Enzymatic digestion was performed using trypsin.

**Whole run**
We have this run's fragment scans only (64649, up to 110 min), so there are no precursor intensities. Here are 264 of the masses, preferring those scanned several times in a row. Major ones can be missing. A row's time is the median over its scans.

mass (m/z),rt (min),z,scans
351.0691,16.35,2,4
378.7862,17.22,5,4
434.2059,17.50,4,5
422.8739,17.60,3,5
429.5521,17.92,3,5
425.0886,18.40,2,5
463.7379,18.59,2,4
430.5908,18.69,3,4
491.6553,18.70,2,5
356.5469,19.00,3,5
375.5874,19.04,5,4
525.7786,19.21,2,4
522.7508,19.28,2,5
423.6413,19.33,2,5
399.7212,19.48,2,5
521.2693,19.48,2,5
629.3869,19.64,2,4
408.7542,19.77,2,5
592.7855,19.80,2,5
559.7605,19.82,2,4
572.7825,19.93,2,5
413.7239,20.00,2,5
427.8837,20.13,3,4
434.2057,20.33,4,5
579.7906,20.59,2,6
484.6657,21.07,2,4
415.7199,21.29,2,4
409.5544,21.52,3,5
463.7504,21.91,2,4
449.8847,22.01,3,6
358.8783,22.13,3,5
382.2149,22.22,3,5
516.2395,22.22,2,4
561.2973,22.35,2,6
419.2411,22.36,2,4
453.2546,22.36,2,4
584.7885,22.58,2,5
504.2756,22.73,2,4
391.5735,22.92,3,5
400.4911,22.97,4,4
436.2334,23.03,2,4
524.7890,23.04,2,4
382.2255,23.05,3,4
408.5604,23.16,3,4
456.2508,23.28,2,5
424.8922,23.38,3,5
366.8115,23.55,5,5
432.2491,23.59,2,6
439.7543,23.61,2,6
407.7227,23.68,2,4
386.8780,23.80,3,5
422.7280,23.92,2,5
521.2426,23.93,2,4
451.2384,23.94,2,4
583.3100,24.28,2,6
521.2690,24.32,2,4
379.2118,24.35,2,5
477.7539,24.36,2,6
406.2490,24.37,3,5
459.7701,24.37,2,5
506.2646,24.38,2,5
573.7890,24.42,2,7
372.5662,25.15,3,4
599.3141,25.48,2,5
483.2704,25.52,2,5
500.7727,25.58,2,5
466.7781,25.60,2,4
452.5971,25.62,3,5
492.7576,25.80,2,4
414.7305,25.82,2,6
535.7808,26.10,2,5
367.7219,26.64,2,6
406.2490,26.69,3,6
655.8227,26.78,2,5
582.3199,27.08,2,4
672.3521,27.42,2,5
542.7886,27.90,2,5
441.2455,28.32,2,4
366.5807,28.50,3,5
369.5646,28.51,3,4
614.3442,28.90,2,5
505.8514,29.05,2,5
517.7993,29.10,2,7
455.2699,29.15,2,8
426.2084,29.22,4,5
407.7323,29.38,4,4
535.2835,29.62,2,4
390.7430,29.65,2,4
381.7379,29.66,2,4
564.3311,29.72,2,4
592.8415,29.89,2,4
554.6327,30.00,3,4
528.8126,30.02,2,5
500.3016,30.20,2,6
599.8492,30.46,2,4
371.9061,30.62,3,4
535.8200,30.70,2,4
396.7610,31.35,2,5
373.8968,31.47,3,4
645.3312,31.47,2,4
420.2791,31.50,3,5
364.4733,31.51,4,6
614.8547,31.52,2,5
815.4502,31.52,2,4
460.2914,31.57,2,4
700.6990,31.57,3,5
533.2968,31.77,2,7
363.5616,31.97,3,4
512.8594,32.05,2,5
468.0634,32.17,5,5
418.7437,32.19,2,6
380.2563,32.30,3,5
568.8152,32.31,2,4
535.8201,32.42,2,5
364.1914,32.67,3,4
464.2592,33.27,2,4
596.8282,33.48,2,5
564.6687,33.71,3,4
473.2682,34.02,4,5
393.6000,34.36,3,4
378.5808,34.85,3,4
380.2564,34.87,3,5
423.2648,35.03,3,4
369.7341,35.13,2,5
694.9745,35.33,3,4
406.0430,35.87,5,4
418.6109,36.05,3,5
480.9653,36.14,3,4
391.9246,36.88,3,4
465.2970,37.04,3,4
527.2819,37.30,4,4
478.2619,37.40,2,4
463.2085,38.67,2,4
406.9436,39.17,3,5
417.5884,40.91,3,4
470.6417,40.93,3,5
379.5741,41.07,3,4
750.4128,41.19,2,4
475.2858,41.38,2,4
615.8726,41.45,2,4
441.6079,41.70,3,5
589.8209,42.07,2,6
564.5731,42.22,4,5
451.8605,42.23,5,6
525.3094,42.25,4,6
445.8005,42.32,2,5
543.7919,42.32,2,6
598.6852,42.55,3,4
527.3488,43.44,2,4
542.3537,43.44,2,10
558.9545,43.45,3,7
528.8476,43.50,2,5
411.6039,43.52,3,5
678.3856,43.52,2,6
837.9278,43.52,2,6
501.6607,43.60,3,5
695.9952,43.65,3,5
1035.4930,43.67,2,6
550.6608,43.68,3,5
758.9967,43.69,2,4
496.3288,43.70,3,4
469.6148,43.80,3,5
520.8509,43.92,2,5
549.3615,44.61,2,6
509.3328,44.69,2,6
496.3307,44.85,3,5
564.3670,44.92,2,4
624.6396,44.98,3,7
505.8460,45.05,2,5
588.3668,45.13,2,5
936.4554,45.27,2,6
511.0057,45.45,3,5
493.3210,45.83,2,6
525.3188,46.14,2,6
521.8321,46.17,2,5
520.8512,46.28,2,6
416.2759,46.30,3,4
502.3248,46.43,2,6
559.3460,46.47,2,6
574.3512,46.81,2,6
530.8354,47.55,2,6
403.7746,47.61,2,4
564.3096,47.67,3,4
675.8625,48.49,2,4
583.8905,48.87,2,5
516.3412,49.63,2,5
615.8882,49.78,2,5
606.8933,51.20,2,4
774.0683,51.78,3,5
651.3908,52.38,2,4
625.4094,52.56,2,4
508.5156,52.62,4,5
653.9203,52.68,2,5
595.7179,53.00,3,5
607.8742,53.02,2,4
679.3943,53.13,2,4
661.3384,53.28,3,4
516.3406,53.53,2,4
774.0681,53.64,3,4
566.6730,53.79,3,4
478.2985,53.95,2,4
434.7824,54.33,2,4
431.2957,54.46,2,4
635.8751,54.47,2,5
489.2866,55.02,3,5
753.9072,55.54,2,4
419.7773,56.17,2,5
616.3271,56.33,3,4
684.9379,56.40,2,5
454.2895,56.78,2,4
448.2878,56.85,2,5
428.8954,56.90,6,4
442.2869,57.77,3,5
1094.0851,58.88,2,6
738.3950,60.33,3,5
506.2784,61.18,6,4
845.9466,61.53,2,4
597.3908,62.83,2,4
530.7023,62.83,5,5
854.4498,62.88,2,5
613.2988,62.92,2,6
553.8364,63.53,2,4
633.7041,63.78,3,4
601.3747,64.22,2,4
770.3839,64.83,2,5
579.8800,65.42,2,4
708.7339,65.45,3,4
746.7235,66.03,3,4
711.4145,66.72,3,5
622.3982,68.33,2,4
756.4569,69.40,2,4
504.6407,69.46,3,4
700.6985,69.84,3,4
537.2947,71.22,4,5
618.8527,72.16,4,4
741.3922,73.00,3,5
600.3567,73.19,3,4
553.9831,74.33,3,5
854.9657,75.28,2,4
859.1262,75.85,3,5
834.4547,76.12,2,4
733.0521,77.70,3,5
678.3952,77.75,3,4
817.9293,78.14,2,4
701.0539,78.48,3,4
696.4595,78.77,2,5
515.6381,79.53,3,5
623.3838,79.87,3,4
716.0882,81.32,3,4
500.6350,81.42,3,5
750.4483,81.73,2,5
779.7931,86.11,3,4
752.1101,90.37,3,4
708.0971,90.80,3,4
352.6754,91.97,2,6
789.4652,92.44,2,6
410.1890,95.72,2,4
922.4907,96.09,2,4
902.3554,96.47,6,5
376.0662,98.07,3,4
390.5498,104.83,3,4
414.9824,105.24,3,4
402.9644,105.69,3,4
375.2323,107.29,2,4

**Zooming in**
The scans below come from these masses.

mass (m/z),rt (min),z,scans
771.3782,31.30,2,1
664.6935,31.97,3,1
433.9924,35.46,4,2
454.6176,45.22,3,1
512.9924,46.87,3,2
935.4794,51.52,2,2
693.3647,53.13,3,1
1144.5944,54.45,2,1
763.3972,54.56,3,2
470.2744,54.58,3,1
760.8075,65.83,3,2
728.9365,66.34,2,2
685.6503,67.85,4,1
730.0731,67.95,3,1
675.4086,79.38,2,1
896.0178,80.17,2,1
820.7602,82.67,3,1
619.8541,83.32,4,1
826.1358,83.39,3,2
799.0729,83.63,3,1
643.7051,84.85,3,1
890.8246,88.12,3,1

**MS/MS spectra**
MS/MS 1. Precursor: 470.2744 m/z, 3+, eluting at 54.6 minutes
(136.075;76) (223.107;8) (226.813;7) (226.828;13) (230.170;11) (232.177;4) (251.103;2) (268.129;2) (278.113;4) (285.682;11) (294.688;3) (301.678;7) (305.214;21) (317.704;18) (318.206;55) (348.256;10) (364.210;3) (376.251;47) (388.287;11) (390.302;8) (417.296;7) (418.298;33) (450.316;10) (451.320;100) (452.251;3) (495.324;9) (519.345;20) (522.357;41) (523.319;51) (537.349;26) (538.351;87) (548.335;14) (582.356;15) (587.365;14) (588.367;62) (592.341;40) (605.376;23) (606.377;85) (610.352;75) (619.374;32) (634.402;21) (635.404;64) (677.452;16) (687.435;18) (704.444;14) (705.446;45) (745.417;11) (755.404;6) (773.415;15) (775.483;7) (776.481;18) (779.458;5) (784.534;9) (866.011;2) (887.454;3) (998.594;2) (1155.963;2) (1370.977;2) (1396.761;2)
Peak annotations:
451.320,y1 +K[TMTpro]
522.357,y2 +A
376.251,b1 +[TMTpro]-A
523.319,b2 +F
610.352,b3 +S
773.415,b4 +Y
887.454,b5 +N
619.374,y3-NH3
592.341,b3-H2O
755.404,b4-H2O
348.256,a1
495.324,a2
582.356,a3
745.417,a4
136.075,Y immonium
305.214,cleaved tag
Top candidate: [TMTpro]-AFSYNAK[TMTpro] (0.99)

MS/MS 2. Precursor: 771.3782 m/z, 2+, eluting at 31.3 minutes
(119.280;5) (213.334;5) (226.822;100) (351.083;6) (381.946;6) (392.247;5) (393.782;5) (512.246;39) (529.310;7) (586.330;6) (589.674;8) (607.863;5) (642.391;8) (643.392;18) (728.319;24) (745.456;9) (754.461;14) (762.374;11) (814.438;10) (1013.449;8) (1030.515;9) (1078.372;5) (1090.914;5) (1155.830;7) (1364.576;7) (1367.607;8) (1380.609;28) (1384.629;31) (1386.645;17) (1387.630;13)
Peak annotations:
512.246,y4
728.319,y6 +TD
1013.449,y9 +GID
392.247,b1 +[TMTpro]-S
529.310,b2 +H
586.330,b3 +G
814.438,b5 +ID
1030.515,b7 +TD
762.374,prec-H2O^2
Top candidate: [TMTpro]-SHGIDTDSSYR (0.99)

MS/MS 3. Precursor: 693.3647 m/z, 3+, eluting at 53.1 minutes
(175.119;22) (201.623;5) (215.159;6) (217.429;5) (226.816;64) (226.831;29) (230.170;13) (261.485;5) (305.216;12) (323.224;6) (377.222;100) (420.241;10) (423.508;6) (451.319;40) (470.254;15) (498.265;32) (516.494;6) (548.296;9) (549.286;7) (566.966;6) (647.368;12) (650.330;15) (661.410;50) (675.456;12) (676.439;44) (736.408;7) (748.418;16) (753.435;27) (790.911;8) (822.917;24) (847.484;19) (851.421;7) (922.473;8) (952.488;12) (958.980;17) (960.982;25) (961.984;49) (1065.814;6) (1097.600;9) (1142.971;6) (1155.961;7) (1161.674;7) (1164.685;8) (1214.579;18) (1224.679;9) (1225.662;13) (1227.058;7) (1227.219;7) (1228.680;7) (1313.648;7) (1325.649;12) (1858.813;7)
Peak annotations:
175.119,y1 +R
498.265,y4 +PPE
753.435,y6 +VR
377.222,y6^2
470.254,y8^2 +AD
822.917,y15^2
548.296,b3 +[TMTpro]-EGG
647.368,b4 +V
748.418,b5 +T
847.484,b6 +V
1325.649,b10
790.911,b12^2 +VR
952.488,b15^2 +PPE
736.408,y6-NH3
922.473,y8-NH3
1214.579,y10-NH3
1313.648,y11-NH3
305.216,cleaved tag
Top candidate: [TMTpro]-EGGVTVYEADVRPPER (0.99)

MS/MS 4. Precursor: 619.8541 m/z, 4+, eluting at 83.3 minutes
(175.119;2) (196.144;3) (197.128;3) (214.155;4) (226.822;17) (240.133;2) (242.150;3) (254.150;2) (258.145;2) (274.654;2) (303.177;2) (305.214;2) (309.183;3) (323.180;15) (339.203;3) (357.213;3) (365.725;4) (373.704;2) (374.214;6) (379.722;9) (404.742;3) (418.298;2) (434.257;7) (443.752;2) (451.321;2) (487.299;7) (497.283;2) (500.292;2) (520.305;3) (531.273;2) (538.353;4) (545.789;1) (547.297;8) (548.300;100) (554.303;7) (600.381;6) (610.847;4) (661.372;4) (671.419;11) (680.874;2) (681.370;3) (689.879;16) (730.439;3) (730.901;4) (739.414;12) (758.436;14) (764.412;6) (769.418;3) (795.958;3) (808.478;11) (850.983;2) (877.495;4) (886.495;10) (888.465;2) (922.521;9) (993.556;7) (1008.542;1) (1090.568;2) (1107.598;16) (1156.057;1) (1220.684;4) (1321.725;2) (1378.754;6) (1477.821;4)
Peak annotations:
175.119,y1 +R
303.177,y2 +Q
374.214,y3 +A
487.299,y4 +L
600.381,y5 +L
671.419,y6 +A
808.478,y7 +H
404.742,y7^2
922.521,y8 +N
993.556,y9 +A
497.283,y9^2
1107.598,y10 +N
554.303,y10^2
1220.684,y11 +I
610.847,y11^2
1321.725,y12 +T
661.372,y12^2
1378.754,y13 +G
689.879,y13^2
1477.821,y14 +V
739.414,y14^2
795.958,y15^2 +I
434.257,b1 +[TMTpro]-E
548.300,b2 +N
758.436,b4 +PL
886.495,b5 +Q
1090.568,y10-NH3
545.789,y10-NH3^2
680.874,y13-H2O^2
681.370,y13-NH3^2
730.901,y14-NH3^2
850.983,y16-H2O^2
531.273,b2-NH3
520.305,a2
730.439,a4
214.155,int. LQ-CO
240.133,int. VGT-H2O
242.150,int. LQ
258.145,int. VGT
339.203,int. PLQ
305.214,cleaved tag
Top candidate: [TMTpro]-ENPLQIVGTINANHALLAQR (0.99)

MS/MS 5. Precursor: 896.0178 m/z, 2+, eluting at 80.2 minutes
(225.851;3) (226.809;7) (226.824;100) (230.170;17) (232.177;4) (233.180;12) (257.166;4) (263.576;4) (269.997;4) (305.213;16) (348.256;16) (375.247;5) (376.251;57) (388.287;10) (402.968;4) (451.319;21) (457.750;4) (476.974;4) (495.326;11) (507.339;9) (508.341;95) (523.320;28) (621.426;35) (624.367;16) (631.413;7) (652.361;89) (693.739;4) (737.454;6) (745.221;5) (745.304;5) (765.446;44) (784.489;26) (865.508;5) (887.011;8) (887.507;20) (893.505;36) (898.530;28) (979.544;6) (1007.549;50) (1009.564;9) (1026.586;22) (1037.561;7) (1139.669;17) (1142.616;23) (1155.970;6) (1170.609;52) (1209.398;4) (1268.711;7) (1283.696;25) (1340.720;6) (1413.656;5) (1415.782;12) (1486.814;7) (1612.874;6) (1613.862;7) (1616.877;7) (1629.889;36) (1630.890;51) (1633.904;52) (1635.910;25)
Peak annotations:
451.319,y1 +K[TMTpro]
508.341,y2 +G
621.426,y3 +I
784.489,y4 +Y
898.530,y5 +N
1026.586,y6 +Q
1139.669,y7 +I
1268.711,y8 +E
1415.782,y9 +F
376.251,b1 +[TMTpro]-A
523.320,b2 +F
652.361,b3 +E
765.446,b4 +I
893.505,b5 +Q
1007.549,b6 +N
1170.609,b7 +Y
1283.696,b8 +I
1340.720,b9 +G
1009.564,y6-NH3
348.256,a1
495.326,a2
624.367,a3
737.454,a4
865.508,a5
1142.616,a7
887.011,prec-H2O^2
887.507,prec-NH3^2
305.213,cleaved tag
Top candidate: [TMTpro]-AFEIQNYIGK[TMTpro] (0.99)

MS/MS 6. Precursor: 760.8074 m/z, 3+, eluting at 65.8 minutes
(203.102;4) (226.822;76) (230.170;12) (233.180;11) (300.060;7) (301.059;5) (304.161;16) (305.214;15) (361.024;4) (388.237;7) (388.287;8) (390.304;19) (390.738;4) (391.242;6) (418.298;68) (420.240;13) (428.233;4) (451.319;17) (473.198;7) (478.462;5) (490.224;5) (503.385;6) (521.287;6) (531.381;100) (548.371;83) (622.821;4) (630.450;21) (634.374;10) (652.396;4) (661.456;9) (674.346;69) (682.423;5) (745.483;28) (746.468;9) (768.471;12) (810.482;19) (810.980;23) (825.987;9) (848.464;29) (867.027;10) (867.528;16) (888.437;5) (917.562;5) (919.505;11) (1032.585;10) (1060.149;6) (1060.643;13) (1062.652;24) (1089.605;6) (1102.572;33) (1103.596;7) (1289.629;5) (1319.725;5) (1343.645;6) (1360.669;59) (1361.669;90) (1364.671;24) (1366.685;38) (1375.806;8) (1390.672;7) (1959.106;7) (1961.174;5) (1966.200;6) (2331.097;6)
Peak annotations:
451.319,y1 +K[TMTpro]
548.371,y2 +P
661.456,y3 +I
768.471,y8^2
825.987,y9^2 +N[Deamidated]
418.298,b1 +[TMTpro]-L
531.381,b2 +L
630.450,b3 +V
745.483,b4 +N[Deamidated]
682.423,b7^2 +GK[TMTpro]E
810.482,b9^2 +QQ
867.027,b10^2 +I
390.304,a1
503.385,a2
305.214,cleaved tag
810.980,b9^2 iso1
867.528,b10^2 iso1
Top candidate: [TMTpro]-LLVN[Deamidated]GK[TMTpro]EQQIPK[TMTpro] (0.99)

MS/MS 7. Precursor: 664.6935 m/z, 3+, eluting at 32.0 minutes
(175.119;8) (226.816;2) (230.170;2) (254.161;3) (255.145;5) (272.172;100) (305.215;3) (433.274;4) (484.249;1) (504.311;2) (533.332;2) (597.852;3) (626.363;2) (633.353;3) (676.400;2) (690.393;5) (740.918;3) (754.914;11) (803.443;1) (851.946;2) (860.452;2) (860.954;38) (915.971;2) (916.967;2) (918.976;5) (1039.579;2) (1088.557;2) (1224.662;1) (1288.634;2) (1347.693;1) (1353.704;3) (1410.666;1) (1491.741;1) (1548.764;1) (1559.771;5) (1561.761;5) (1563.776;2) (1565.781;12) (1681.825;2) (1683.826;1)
Peak annotations:
175.119,y1 +R
272.172,y2 +P
484.249,y4 +PD
433.274,b1 +[TMTpro]-Q
504.311,b2 +A
633.353,b3 +E
533.332,b4^2 +K[TMTpro]
597.852,b5^2 +E
626.363,b6^2 +G
690.393,b7^2 +Q
754.914,b8^2 +E
803.443,b9^2 +P
860.954,b10^2 +D
254.161,y2-H2O
255.145,y2-NH3
851.946,b10-H2O^2
305.215,cleaved tag
Top candidate: [TMTpro]-QAEK[TMTpro]EGQEPDPR (0.99)

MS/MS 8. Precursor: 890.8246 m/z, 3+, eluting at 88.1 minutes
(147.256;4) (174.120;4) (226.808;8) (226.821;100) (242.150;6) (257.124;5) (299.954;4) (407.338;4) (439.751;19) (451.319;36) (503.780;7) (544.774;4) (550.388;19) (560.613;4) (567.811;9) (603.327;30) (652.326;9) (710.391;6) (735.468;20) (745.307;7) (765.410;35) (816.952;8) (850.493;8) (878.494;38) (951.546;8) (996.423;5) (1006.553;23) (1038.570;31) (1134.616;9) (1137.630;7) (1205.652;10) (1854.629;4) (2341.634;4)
Peak annotations:
451.319,y1 +K[TMTpro]
550.388,y2 +V
735.468,y4 +GQ
850.493,y5 +D
951.546,y6 +T
1038.570,y7 +S
1137.630,y8 +V
652.326,b3 +[TMTpro]-EMS
765.410,b4 +L
878.494,b5 +L
1006.553,b6 +Q
1134.616,b7 +Q
1205.652,b8 +A
242.150,int. LQ
257.124,int. QQ
Top candidate: [TMTpro]-EMSLLQQALTNVSTDGQVK[TMTpro] (0.99)

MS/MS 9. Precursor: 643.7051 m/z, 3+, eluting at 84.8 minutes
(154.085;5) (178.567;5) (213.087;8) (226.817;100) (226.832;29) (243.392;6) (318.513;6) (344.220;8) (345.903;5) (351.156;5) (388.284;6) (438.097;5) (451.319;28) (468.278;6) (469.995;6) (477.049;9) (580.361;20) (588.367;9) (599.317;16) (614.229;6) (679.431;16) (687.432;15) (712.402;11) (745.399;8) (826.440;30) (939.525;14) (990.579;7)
Peak annotations:
451.319,y1 +K[TMTpro]
580.361,y2 +E
679.431,y3 +V
990.579,y6 +PDV
468.278,b1 +[TMTpro]-Y
599.317,b2 +M
712.402,b3 +L
826.440,b4 +N
939.525,b5 +L
Top candidate: [TMTpro]-YMLNLPDVVEK[TMTpro] (0.99)

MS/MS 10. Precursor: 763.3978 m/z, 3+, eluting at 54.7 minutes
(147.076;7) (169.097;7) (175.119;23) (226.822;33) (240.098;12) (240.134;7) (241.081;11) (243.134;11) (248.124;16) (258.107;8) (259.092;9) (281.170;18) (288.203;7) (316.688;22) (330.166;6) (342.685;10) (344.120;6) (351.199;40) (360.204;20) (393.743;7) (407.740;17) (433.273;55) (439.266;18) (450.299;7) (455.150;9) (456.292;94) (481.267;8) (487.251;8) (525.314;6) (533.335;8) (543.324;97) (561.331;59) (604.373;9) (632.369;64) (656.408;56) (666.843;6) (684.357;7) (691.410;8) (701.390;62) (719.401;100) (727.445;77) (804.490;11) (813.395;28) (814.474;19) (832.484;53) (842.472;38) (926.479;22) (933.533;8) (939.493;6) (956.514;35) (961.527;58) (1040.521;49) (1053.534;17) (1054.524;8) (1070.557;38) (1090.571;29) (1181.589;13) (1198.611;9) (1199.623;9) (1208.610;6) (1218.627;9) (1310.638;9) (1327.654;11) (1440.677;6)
Peak annotations:
175.119,y1 +R
288.203,y2 +I
456.292,y4 +PA
543.324,y5 +S
656.408,y6 +L
727.445,y7 +A
842.472,y8 +D
956.514,y9 +N
1070.557,y10 +N
1198.611,y11 +Q
1327.654,y12 +E
433.273,b1 +[TMTpro]-Q
561.331,b2 +Q
632.369,b3 +A
719.401,b4 +S
832.484,b5 +L
961.527,b6 +E
1090.571,b7 +E
1218.627,b8 +Q
439.266,y4-NH3
525.314,y5-H2O
939.493,y9-NH3
1053.534,y10-NH3
1181.589,y11-NH3
1310.638,y12-NH3
701.390,b4-H2O
814.474,b5-H2O
533.335,a2
604.373,a3
691.410,a4
804.490,a5
933.533,a6
169.097,int. PA
240.098,int. EQ-H2O
241.081,int. EE-H2O
243.134,int. LE
258.107,int. EQ
259.092,int. EE
330.166,int. SLE
344.120,int. NND
1199.623,y11 iso1
Top candidate: [TMTpro]-QQASLEEQNNDALSPAIR (0.99)

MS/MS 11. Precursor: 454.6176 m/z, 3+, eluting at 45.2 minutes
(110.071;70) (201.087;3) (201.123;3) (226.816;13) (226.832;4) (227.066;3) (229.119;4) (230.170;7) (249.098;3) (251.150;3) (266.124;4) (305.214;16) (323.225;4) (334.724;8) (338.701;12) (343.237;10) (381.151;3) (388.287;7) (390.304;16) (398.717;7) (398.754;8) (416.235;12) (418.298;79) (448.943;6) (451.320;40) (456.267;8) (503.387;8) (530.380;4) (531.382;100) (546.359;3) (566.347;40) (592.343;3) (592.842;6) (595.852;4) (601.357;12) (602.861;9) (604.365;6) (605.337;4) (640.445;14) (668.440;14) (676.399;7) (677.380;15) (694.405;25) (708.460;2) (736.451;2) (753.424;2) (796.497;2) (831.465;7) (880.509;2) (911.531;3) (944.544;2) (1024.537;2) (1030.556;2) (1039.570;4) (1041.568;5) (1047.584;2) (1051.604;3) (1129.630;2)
Peak annotations:
451.320,y1 +K[TMTpro]
566.347,y2 +D
694.405,y4 +GA
831.465,y5 +H
416.235,y5^2
944.544,y6 +L
418.298,b1 +[TMTpro]-L
531.382,b2 +L
668.440,b3 +H
334.724,b3^2
796.497,b5 +GA
398.754,b5^2
911.531,b6 +D
456.267,b6^2
676.399,y4-H2O
677.380,y4-NH3
338.701,y4-H2O^2
390.304,a1
503.387,a2
640.445,a3
448.943,prec-NH3^3
251.150,int. LH
266.124,int. HGA
381.151,int. HGAD
110.071,H immonium
305.214,cleaved tag
Top candidate: [TMTpro]-LLHGADK[TMTpro] (0.45); [TMTpro]-LLHGDAK[TMTpro] (0.30); none of these (0.25)

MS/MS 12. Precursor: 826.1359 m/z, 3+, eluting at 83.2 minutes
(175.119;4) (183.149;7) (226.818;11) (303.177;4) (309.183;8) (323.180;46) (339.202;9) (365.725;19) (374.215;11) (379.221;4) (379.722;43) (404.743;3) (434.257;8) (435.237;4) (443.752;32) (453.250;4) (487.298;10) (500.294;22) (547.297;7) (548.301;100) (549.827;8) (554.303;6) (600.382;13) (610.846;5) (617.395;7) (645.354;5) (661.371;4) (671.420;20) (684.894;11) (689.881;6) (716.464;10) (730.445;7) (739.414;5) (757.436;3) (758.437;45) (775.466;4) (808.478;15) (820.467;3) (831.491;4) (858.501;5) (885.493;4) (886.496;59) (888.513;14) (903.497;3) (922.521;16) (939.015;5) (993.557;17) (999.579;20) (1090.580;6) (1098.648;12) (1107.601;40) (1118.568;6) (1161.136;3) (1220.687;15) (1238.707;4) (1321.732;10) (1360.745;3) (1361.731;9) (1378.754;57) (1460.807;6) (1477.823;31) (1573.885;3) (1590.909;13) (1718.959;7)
The same neutral mass as scan 4, in a different charge state and at about the same time. Recurring here: that scan's y11, y11^2, y12, y12^2, y13, y13^2, y14 and y14^2.
Peak annotations:
175.119,y1 +R
303.177,y2 +Q
374.215,y3 +A
487.298,y4 +L
600.382,y5 +L
671.420,y6 +A
808.478,y7 +H
404.743,y7^2
922.521,y8 +N
993.557,y9 +A
1107.601,y10 +N
554.303,y10^2
1220.687,y11 +I
610.846,y11^2
1321.732,y12 +T
661.371,y12^2
1378.754,y13 +G
689.881,y13^2
1477.823,y14 +V
739.414,y14^2
1590.909,y15 +I
1718.959,y16 +Q
434.257,b1 +[TMTpro]-E
548.301,b2 +N
645.354,b3 +P
758.437,b4 +L
886.496,b5 +Q
999.579,b6 +I
1098.648,b7 +V
903.497,b14^2
939.015,b15^2 +A
453.250,y8-NH3^2
1090.580,y10-NH3
1360.745,y13-H2O
1361.731,y13-NH3
1460.807,y14-NH3
1573.885,y15-NH3
1238.707,b9-H2O
730.445,a4
858.501,a5
820.467,prec-NH3^3
339.202,int. PLQ
Top candidate: [TMTpro]-ENPLQIVGTINANHALLAQR (0.99)

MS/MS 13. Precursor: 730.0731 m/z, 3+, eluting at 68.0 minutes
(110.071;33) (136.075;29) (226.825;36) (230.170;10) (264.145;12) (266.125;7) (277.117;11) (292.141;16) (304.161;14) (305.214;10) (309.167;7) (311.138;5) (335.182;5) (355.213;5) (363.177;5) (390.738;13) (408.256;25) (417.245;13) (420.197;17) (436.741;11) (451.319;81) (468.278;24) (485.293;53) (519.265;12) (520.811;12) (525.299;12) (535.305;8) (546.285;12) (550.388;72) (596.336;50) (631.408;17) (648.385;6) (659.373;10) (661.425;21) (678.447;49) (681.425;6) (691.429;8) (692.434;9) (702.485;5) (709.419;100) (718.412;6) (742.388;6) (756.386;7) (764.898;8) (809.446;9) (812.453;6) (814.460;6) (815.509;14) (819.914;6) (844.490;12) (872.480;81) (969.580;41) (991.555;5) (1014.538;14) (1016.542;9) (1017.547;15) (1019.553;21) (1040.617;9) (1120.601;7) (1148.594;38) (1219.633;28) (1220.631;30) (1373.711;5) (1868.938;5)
Peak annotations:
451.319,y1 +K[TMTpro]
550.388,y2 +V
678.447,y3 +Q
815.509,y4 +H
408.256,y4^2
969.580,y6 +PG
485.293,y6^2
1040.617,y7 +A
520.811,y7^2
468.278,b1 +[TMTpro]-Y
525.299,b2 +G
596.336,b3 +A
709.419,b4 +L
872.480,b5 +Y
1019.553,b6 +F
1148.594,b7 +E
1219.633,b8 +A
1373.711,b10 +PG
819.914,b12^2 +HQ
661.425,y3-NH3
681.425,a4
844.490,a5
991.555,a6
1120.601,a7
266.125,int. HQ
277.117,int. FE
292.141,int. PGH
311.138,int. YF
363.177,int. APGH
420.197,int. PGHQ
519.265,int. PGHQV
110.071,H immonium
136.075,Y immonium
305.214,cleaved tag
1220.631,b8 iso1
Top candidate: [TMTpro]-YGALYFEAPGHQVK[TMTpro] (0.99)

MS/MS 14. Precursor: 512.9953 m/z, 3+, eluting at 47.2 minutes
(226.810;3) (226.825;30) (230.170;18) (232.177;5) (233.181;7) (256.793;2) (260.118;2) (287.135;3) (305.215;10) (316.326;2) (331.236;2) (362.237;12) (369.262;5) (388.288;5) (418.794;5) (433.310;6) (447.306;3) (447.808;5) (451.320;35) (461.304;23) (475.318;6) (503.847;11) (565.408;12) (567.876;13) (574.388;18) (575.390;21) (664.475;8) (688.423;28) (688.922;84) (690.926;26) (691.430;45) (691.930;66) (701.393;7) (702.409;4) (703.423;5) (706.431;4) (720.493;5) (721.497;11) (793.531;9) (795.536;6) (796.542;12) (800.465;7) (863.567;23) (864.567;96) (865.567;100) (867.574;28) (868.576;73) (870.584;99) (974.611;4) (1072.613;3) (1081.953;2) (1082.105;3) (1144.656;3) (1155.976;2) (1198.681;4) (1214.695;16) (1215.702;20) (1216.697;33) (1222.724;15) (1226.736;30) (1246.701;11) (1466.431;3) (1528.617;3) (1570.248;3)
Peak annotations:
701.393,y6
800.465,y7 +V
369.262,b1^2 +[TMTpro]-K[TMTpro]
418.794,b2^2 +V
447.306,b3^2 +G
503.847,b4^2 +I
567.876,b5^2 +Q
287.135,y2-NH3
305.215,cleaved tag
Top candidate: [TMTpro]-K[TMTpro]VGIQVER (0.75); none of these (0.25)

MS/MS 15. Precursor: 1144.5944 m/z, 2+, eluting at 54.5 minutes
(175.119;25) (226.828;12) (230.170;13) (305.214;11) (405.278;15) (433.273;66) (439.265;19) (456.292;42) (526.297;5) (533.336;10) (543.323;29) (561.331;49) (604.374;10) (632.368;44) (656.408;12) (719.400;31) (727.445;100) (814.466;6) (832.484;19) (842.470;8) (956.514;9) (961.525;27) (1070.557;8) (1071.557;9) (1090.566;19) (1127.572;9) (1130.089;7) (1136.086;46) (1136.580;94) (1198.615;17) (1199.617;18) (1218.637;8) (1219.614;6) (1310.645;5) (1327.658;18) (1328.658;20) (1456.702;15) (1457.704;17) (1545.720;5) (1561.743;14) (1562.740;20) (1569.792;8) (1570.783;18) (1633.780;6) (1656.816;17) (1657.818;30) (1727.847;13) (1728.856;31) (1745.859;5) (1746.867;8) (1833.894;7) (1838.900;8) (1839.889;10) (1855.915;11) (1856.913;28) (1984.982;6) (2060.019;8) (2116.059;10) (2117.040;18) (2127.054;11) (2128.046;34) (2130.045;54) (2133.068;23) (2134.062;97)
The same neutral mass as scan 10, in a different charge state and at about the same time. Shared peaks include that scan's y5, y6, y7, y8, y9, y10, y11 and y12.
Peak annotations:
175.119,y1 +R
456.292,y4 +PAI
543.323,y5 +S
656.408,y6 +L
727.445,y7 +A
842.470,y8 +D
956.514,y9 +N
1070.557,y10 +N
1198.615,y11 +Q
1327.658,y12 +E
1456.702,y13 +E
1569.792,y14 +L
1656.816,y15 +S
1727.847,y16 +A
1855.915,y17 +Q
433.273,b1 +[TMTpro]-Q
561.331,b2 +Q
632.368,b3 +A
719.400,b4 +S
832.484,b5 +L
961.525,b6 +E
1090.566,b7 +E
1218.637,b8 +Q
1561.743,b11 +NND
1745.859,b13 +AL
439.265,y4-NH3
526.297,y5-NH3
1838.900,y17-NH3
814.466,b5-H2O
405.278,a1
533.336,a2
604.374,a3
1136.086,prec-NH3^2
305.214,cleaved tag
1071.557,y10 iso1
1136.580,prec-NH3^2 iso1
1199.617,y11 iso1
1328.658,y12 iso1
1457.704,y13 iso1
1562.740,b11 iso1
1657.818,y15 iso1
1746.867,b13 iso1
1839.889,y17-NH3 iso1
Top candidate: [TMTpro]-QQASLEEQNNDALSPAIR (0.99)

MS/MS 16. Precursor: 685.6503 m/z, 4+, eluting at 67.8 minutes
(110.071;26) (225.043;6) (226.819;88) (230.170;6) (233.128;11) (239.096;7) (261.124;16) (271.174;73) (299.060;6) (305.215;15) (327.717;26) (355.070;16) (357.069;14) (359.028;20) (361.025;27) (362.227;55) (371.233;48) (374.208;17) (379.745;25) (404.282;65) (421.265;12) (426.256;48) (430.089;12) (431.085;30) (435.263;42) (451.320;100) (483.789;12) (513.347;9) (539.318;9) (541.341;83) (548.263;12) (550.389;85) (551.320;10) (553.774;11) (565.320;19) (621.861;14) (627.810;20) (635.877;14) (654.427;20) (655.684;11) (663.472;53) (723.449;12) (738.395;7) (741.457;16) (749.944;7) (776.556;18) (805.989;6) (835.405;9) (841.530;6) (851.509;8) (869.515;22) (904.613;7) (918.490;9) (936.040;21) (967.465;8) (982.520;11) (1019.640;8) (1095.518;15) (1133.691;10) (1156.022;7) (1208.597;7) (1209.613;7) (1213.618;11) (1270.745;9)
Peak annotations:
451.320,y1 +K[TMTpro]
550.389,y2 +V
663.472,y3 +L
776.556,y4 +L
904.613,y5 +Q
1019.640,y6 +D
1133.691,y7 +N
1270.745,y8 +H
635.877,y8^2
936.040,y13^2
404.282,b1 +[TMTpro]-V
541.341,b2 +H
271.174,b2^2
654.427,b3 +L
327.717,b3^2
741.457,b4 +S
371.233,b4^2
869.515,b5 +Q
435.263,b5^2
483.789,b6^2 +P
565.320,b7^2 +Y
621.861,b8^2 +I
918.490,b13^2
982.520,b14^2 +Q
723.449,b4-H2O
362.227,b4-H2O^2
851.509,b5-H2O
426.256,b5-H2O^2
513.347,a2
233.128,int. PY-CO
261.124,int. PY
374.208,int. PYI
738.395,int. PYIVQH
110.071,H immonium
305.215,cleaved tag
Top candidate: [TMTpro]-VHLSQPYIVQHNDQLLVK[TMTpro] (0.99)

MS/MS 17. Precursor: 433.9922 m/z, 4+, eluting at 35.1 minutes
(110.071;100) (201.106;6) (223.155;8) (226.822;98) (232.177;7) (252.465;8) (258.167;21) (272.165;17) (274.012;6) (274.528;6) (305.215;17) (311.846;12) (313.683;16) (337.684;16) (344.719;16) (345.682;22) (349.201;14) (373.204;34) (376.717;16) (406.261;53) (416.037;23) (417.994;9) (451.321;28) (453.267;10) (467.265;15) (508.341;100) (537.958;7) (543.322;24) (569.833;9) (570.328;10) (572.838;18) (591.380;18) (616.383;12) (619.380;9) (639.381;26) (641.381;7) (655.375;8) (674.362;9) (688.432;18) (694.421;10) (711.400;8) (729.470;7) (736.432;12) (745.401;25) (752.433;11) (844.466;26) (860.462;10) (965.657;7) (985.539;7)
Peak annotations:
451.321,y1 +K[TMTpro]
508.341,y2 +G
655.375,y3 +M[Oxidation]
752.433,y4 +P
376.717,y4^2
406.261,b1 +[TMTpro]-T
543.322,b2 +H
272.165,b2^2
674.362,b3 +M
337.684,b3^2
745.401,b4 +A
373.204,b4^2
844.466,b5 +V
591.380,y3-CH4SO
688.432,y4-CH4SO
344.719,y4-CH4SO^2
417.994,prec-CH4SO^4
110.071,H immonium
305.215,cleaved tag
Top candidate: [TMTpro]-THMAVHPM[Oxidation]GK[TMTpro] (0.60); [TMTpro]-THMAVHP[Oxidation]MGK[TMTpro] (0.30); [TMTpro]-THMAVH[Oxidation]PMGK[TMTpro] (0.05)

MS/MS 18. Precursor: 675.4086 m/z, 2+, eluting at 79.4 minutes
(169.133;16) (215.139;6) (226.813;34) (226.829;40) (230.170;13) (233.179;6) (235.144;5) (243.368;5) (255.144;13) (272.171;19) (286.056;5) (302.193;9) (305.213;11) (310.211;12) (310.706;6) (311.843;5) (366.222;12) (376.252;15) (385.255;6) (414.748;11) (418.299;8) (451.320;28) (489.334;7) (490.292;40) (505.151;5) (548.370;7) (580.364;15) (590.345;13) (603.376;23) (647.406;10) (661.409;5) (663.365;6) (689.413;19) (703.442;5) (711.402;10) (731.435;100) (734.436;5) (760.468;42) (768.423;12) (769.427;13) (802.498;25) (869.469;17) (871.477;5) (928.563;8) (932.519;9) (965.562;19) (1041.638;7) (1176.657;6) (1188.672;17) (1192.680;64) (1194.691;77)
Peak annotations:
272.171,y2 +PR
385.255,y3 +I
661.409,y5 +IY
760.468,y6 +V
932.519,y8 +GD
418.299,b1 +[TMTpro]-L
590.345,b3 +GD
689.413,b4 +V
802.498,b5 +I
965.562,b6 +Y
255.144,y2-NH3
305.213,cleaved tag
Top candidate: [TMTpro]-LGDVIYIPR (0.50); [TMTpro]-LGDVLYIPR (0.50)
Probably co-isolated: [TMTpro]-ANLQPVLITGMEK[TMTpro] (3+), giving y1 451.320, b2 490.292, y2 580.364, b3 603.376, y3 711.402, b4 731.435, y4 768.423, y5 869.469

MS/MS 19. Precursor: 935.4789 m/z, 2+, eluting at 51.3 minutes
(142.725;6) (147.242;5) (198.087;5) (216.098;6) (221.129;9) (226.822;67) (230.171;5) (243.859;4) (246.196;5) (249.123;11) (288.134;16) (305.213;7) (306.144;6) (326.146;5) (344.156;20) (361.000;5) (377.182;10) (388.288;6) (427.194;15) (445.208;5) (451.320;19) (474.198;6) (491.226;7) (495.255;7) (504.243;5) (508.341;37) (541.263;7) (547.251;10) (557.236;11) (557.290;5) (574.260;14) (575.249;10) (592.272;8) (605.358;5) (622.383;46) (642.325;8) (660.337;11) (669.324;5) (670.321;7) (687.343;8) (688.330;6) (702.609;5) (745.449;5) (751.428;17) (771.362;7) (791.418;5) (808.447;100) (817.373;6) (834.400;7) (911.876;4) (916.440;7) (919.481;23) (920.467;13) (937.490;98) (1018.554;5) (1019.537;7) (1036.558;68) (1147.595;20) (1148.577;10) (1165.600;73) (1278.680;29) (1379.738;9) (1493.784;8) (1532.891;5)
Peak annotations:
451.320,y1 +K[TMTpro]
508.341,y2 +G
622.383,y3 +N
751.428,y4 +E
808.447,y5 +G
937.490,y6 +E
1036.558,y7 +V
1165.600,y8 +E
1278.680,y9 +L
1379.738,y10 +T
1493.784,y11 +N
249.123,b2 +FT
306.144,b3 +G
377.182,b4 +A
491.226,b5 +N
592.272,b6 +T
834.400,b8 +LE
605.358,y3-NH3
791.418,y5-NH3
919.481,y6-H2O
920.467,y6-NH3
1018.554,y7-H2O
1019.537,y7-NH3
1147.595,y8-H2O
1148.577,y8-NH3
288.134,b3-H2O
474.198,b5-NH3
574.260,b6-H2O
575.249,b6-NH3
687.343,b7-H2O
688.330,b7-NH3
817.373,b8-NH3
916.440,b9-NH3
221.129,a2
198.087,int. NT-H2O
216.098,int. NT
344.156,int. TGAN
305.213,cleaved tag
Top candidate: FTGANTLEVEGENGK[TMTpro] (0.99)

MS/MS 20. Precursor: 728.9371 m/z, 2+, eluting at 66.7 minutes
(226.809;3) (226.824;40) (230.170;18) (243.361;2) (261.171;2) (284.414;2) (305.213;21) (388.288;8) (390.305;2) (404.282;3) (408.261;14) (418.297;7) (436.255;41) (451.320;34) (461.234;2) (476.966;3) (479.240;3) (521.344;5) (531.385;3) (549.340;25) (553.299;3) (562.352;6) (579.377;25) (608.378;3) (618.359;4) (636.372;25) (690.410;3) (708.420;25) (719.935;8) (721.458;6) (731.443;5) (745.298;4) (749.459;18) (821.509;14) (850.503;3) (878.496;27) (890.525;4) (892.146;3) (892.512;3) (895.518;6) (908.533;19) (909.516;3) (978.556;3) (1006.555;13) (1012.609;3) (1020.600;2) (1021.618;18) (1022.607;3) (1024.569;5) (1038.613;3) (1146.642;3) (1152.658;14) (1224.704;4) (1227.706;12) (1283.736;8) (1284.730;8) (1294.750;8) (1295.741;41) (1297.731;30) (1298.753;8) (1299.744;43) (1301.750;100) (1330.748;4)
Peak annotations:
451.320,y1 +K[TMTpro]
579.377,y2 +Q
708.420,y3 +E
821.509,y4 +L
908.533,y5 +S
1021.618,y6 +L
436.255,b1 +[TMTpro]-M
549.340,b2 +L
636.372,b3 +S
749.459,b4 +L
878.496,b5 +E
1006.555,b6 +Q
562.352,y2-NH3
690.410,y3-H2O
890.525,y5-H2O
618.359,b3-H2O
731.443,b4-H2O
408.261,a1
521.344,a2
608.378,a3
721.458,a4
850.503,a5
978.556,a6
719.935,prec-H2O^2
305.213,cleaved tag
Top candidate: [TMTpro]-MLSLEQK[TMTpro] (0.99)

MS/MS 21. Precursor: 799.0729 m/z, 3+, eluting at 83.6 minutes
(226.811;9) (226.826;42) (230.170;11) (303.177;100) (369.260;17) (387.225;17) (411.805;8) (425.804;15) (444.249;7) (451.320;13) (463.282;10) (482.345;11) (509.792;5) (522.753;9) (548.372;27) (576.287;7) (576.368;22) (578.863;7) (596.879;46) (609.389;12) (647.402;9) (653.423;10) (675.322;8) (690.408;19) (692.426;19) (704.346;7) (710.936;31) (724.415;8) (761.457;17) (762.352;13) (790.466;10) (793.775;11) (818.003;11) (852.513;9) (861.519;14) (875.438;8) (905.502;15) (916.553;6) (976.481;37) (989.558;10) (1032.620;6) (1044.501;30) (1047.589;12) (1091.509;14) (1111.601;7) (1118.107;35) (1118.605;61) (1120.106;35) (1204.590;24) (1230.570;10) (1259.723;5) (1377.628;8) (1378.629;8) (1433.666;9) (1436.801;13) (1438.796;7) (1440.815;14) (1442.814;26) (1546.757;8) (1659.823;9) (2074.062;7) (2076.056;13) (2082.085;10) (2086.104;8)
Peak annotations:
576.287,y5
704.346,y6 +Q
1044.501,y9 +PGW
522.753,y9^2
1230.570,y11 +GE
1377.628,y12 +F
463.282,b2 +[TMTpro]-SA
576.368,b3 +L
690.408,b4 +N
905.502,b6 +TN
548.372,a3
1378.629,y12 iso1
Top candidate: [TMTpro]-SALNTNIFGEPGWQGTGWR (0.99)
Probably co-isolated: [TMTpro]-K[TMTpro]LLNDLDTLSWADQR (3+), giving y2 303.177, y5 675.322, y6 762.352, y7 875.438, y8 976.481, y9 1091.509, y10 1204.590, y12 1433.666, y14 1659.823

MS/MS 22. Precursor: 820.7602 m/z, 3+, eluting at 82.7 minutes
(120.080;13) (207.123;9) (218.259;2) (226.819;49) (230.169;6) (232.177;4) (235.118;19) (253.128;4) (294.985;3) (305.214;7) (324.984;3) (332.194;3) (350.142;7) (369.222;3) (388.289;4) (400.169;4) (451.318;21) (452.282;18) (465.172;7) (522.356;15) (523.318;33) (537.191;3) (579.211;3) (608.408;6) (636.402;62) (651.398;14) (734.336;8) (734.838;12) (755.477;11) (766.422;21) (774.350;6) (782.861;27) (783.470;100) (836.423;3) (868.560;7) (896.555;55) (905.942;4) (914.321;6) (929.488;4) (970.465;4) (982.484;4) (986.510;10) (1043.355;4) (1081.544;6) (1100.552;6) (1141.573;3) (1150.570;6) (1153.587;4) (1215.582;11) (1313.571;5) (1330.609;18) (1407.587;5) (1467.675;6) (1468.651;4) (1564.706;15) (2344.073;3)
Peak annotations:
451.318,y1 +K[TMTpro]
522.356,y2 +A
651.398,y3 +E
766.422,y4 +D
929.488,y5 +Y
986.510,y6 +G
1100.552,y7 +N
1215.582,y8 +D
1330.609,y9 +N[Deamidated]
1467.675,y10 +H
734.336,y10^2
1564.706,y11 +P
782.861,y11^2
452.282,b1 +[TMTpro]-F
523.318,b2 +A
636.402,b3 +I
783.470,b4 +F
896.555,b5 +I
1313.571,y9-NH3
774.350,y11-NH3^2
608.408,a3
755.477,a4
868.560,a5
207.123,int. PH-CO
235.118,int. PH
332.194,int. AIF
465.172,int. PHN[Deamidated]D
579.211,int. PHN[Deamidated]DN
120.080,F immonium
305.214,cleaved tag
734.838,y10^2 iso1
Top candidate: [TMTpro]-FAIFIPHN[Deamidated]DNGYDEAK[TMTpro] (0.98)

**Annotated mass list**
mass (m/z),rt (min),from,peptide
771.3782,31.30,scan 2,[TMTpro]-SHGIDTDSSYR
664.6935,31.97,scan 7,[TMTpro]-QAEK[TMTpro]EGQEPDPR
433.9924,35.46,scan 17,[TMTpro]-THMAVHPM[Oxidation]GK[TMTpro] (site uncertain)
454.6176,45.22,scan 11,[TMTpro]-LLHGADK[TMTpro] (only a guess)
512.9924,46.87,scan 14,[TMTpro]-K[TMTpro]VGIQVER (uncertain)
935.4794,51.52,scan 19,FTGANTLEVEGENGK[TMTpro]
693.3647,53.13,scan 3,[TMTpro]-EGGVTVYEADVRPPER
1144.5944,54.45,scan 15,[TMTpro]-QQASLEEQNNDALSPAIR
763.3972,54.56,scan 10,[TMTpro]-QQASLEEQNNDALSPAIR
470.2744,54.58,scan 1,[TMTpro]-AFSYNAK[TMTpro]
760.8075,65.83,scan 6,[TMTpro]-LLVN[Deamidated]GK[TMTpro]EQQIPK[TMTpro]
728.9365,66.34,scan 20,[TMTpro]-MLSLEQK[TMTpro]
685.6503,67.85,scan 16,[TMTpro]-VHLSQPYIVQHNDQLLVK[TMTpro]
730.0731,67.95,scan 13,[TMTpro]-YGALYFEAPGHQVK[TMTpro]
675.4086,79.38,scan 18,[TMTpro]-LGDVIYIPR (I or L uncertain)
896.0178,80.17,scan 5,[TMTpro]-AFEIQNYIGK[TMTpro]
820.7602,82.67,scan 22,[TMTpro]-FAIFIPHN[Deamidated]DNGYDEAK[TMTpro]
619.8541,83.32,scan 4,[TMTpro]-ENPLQIVGTINANHALLAQR
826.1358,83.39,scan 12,[TMTpro]-ENPLQIVGTINANHALLAQR
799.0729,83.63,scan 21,[TMTpro]-SALNTNIFGEPGWQGTGWR
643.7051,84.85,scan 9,[TMTpro]-YMLNLPDVVEK[TMTpro]
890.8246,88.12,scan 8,[TMTpro]-EMSLLQQALTNVSTDGQVK[TMTpro]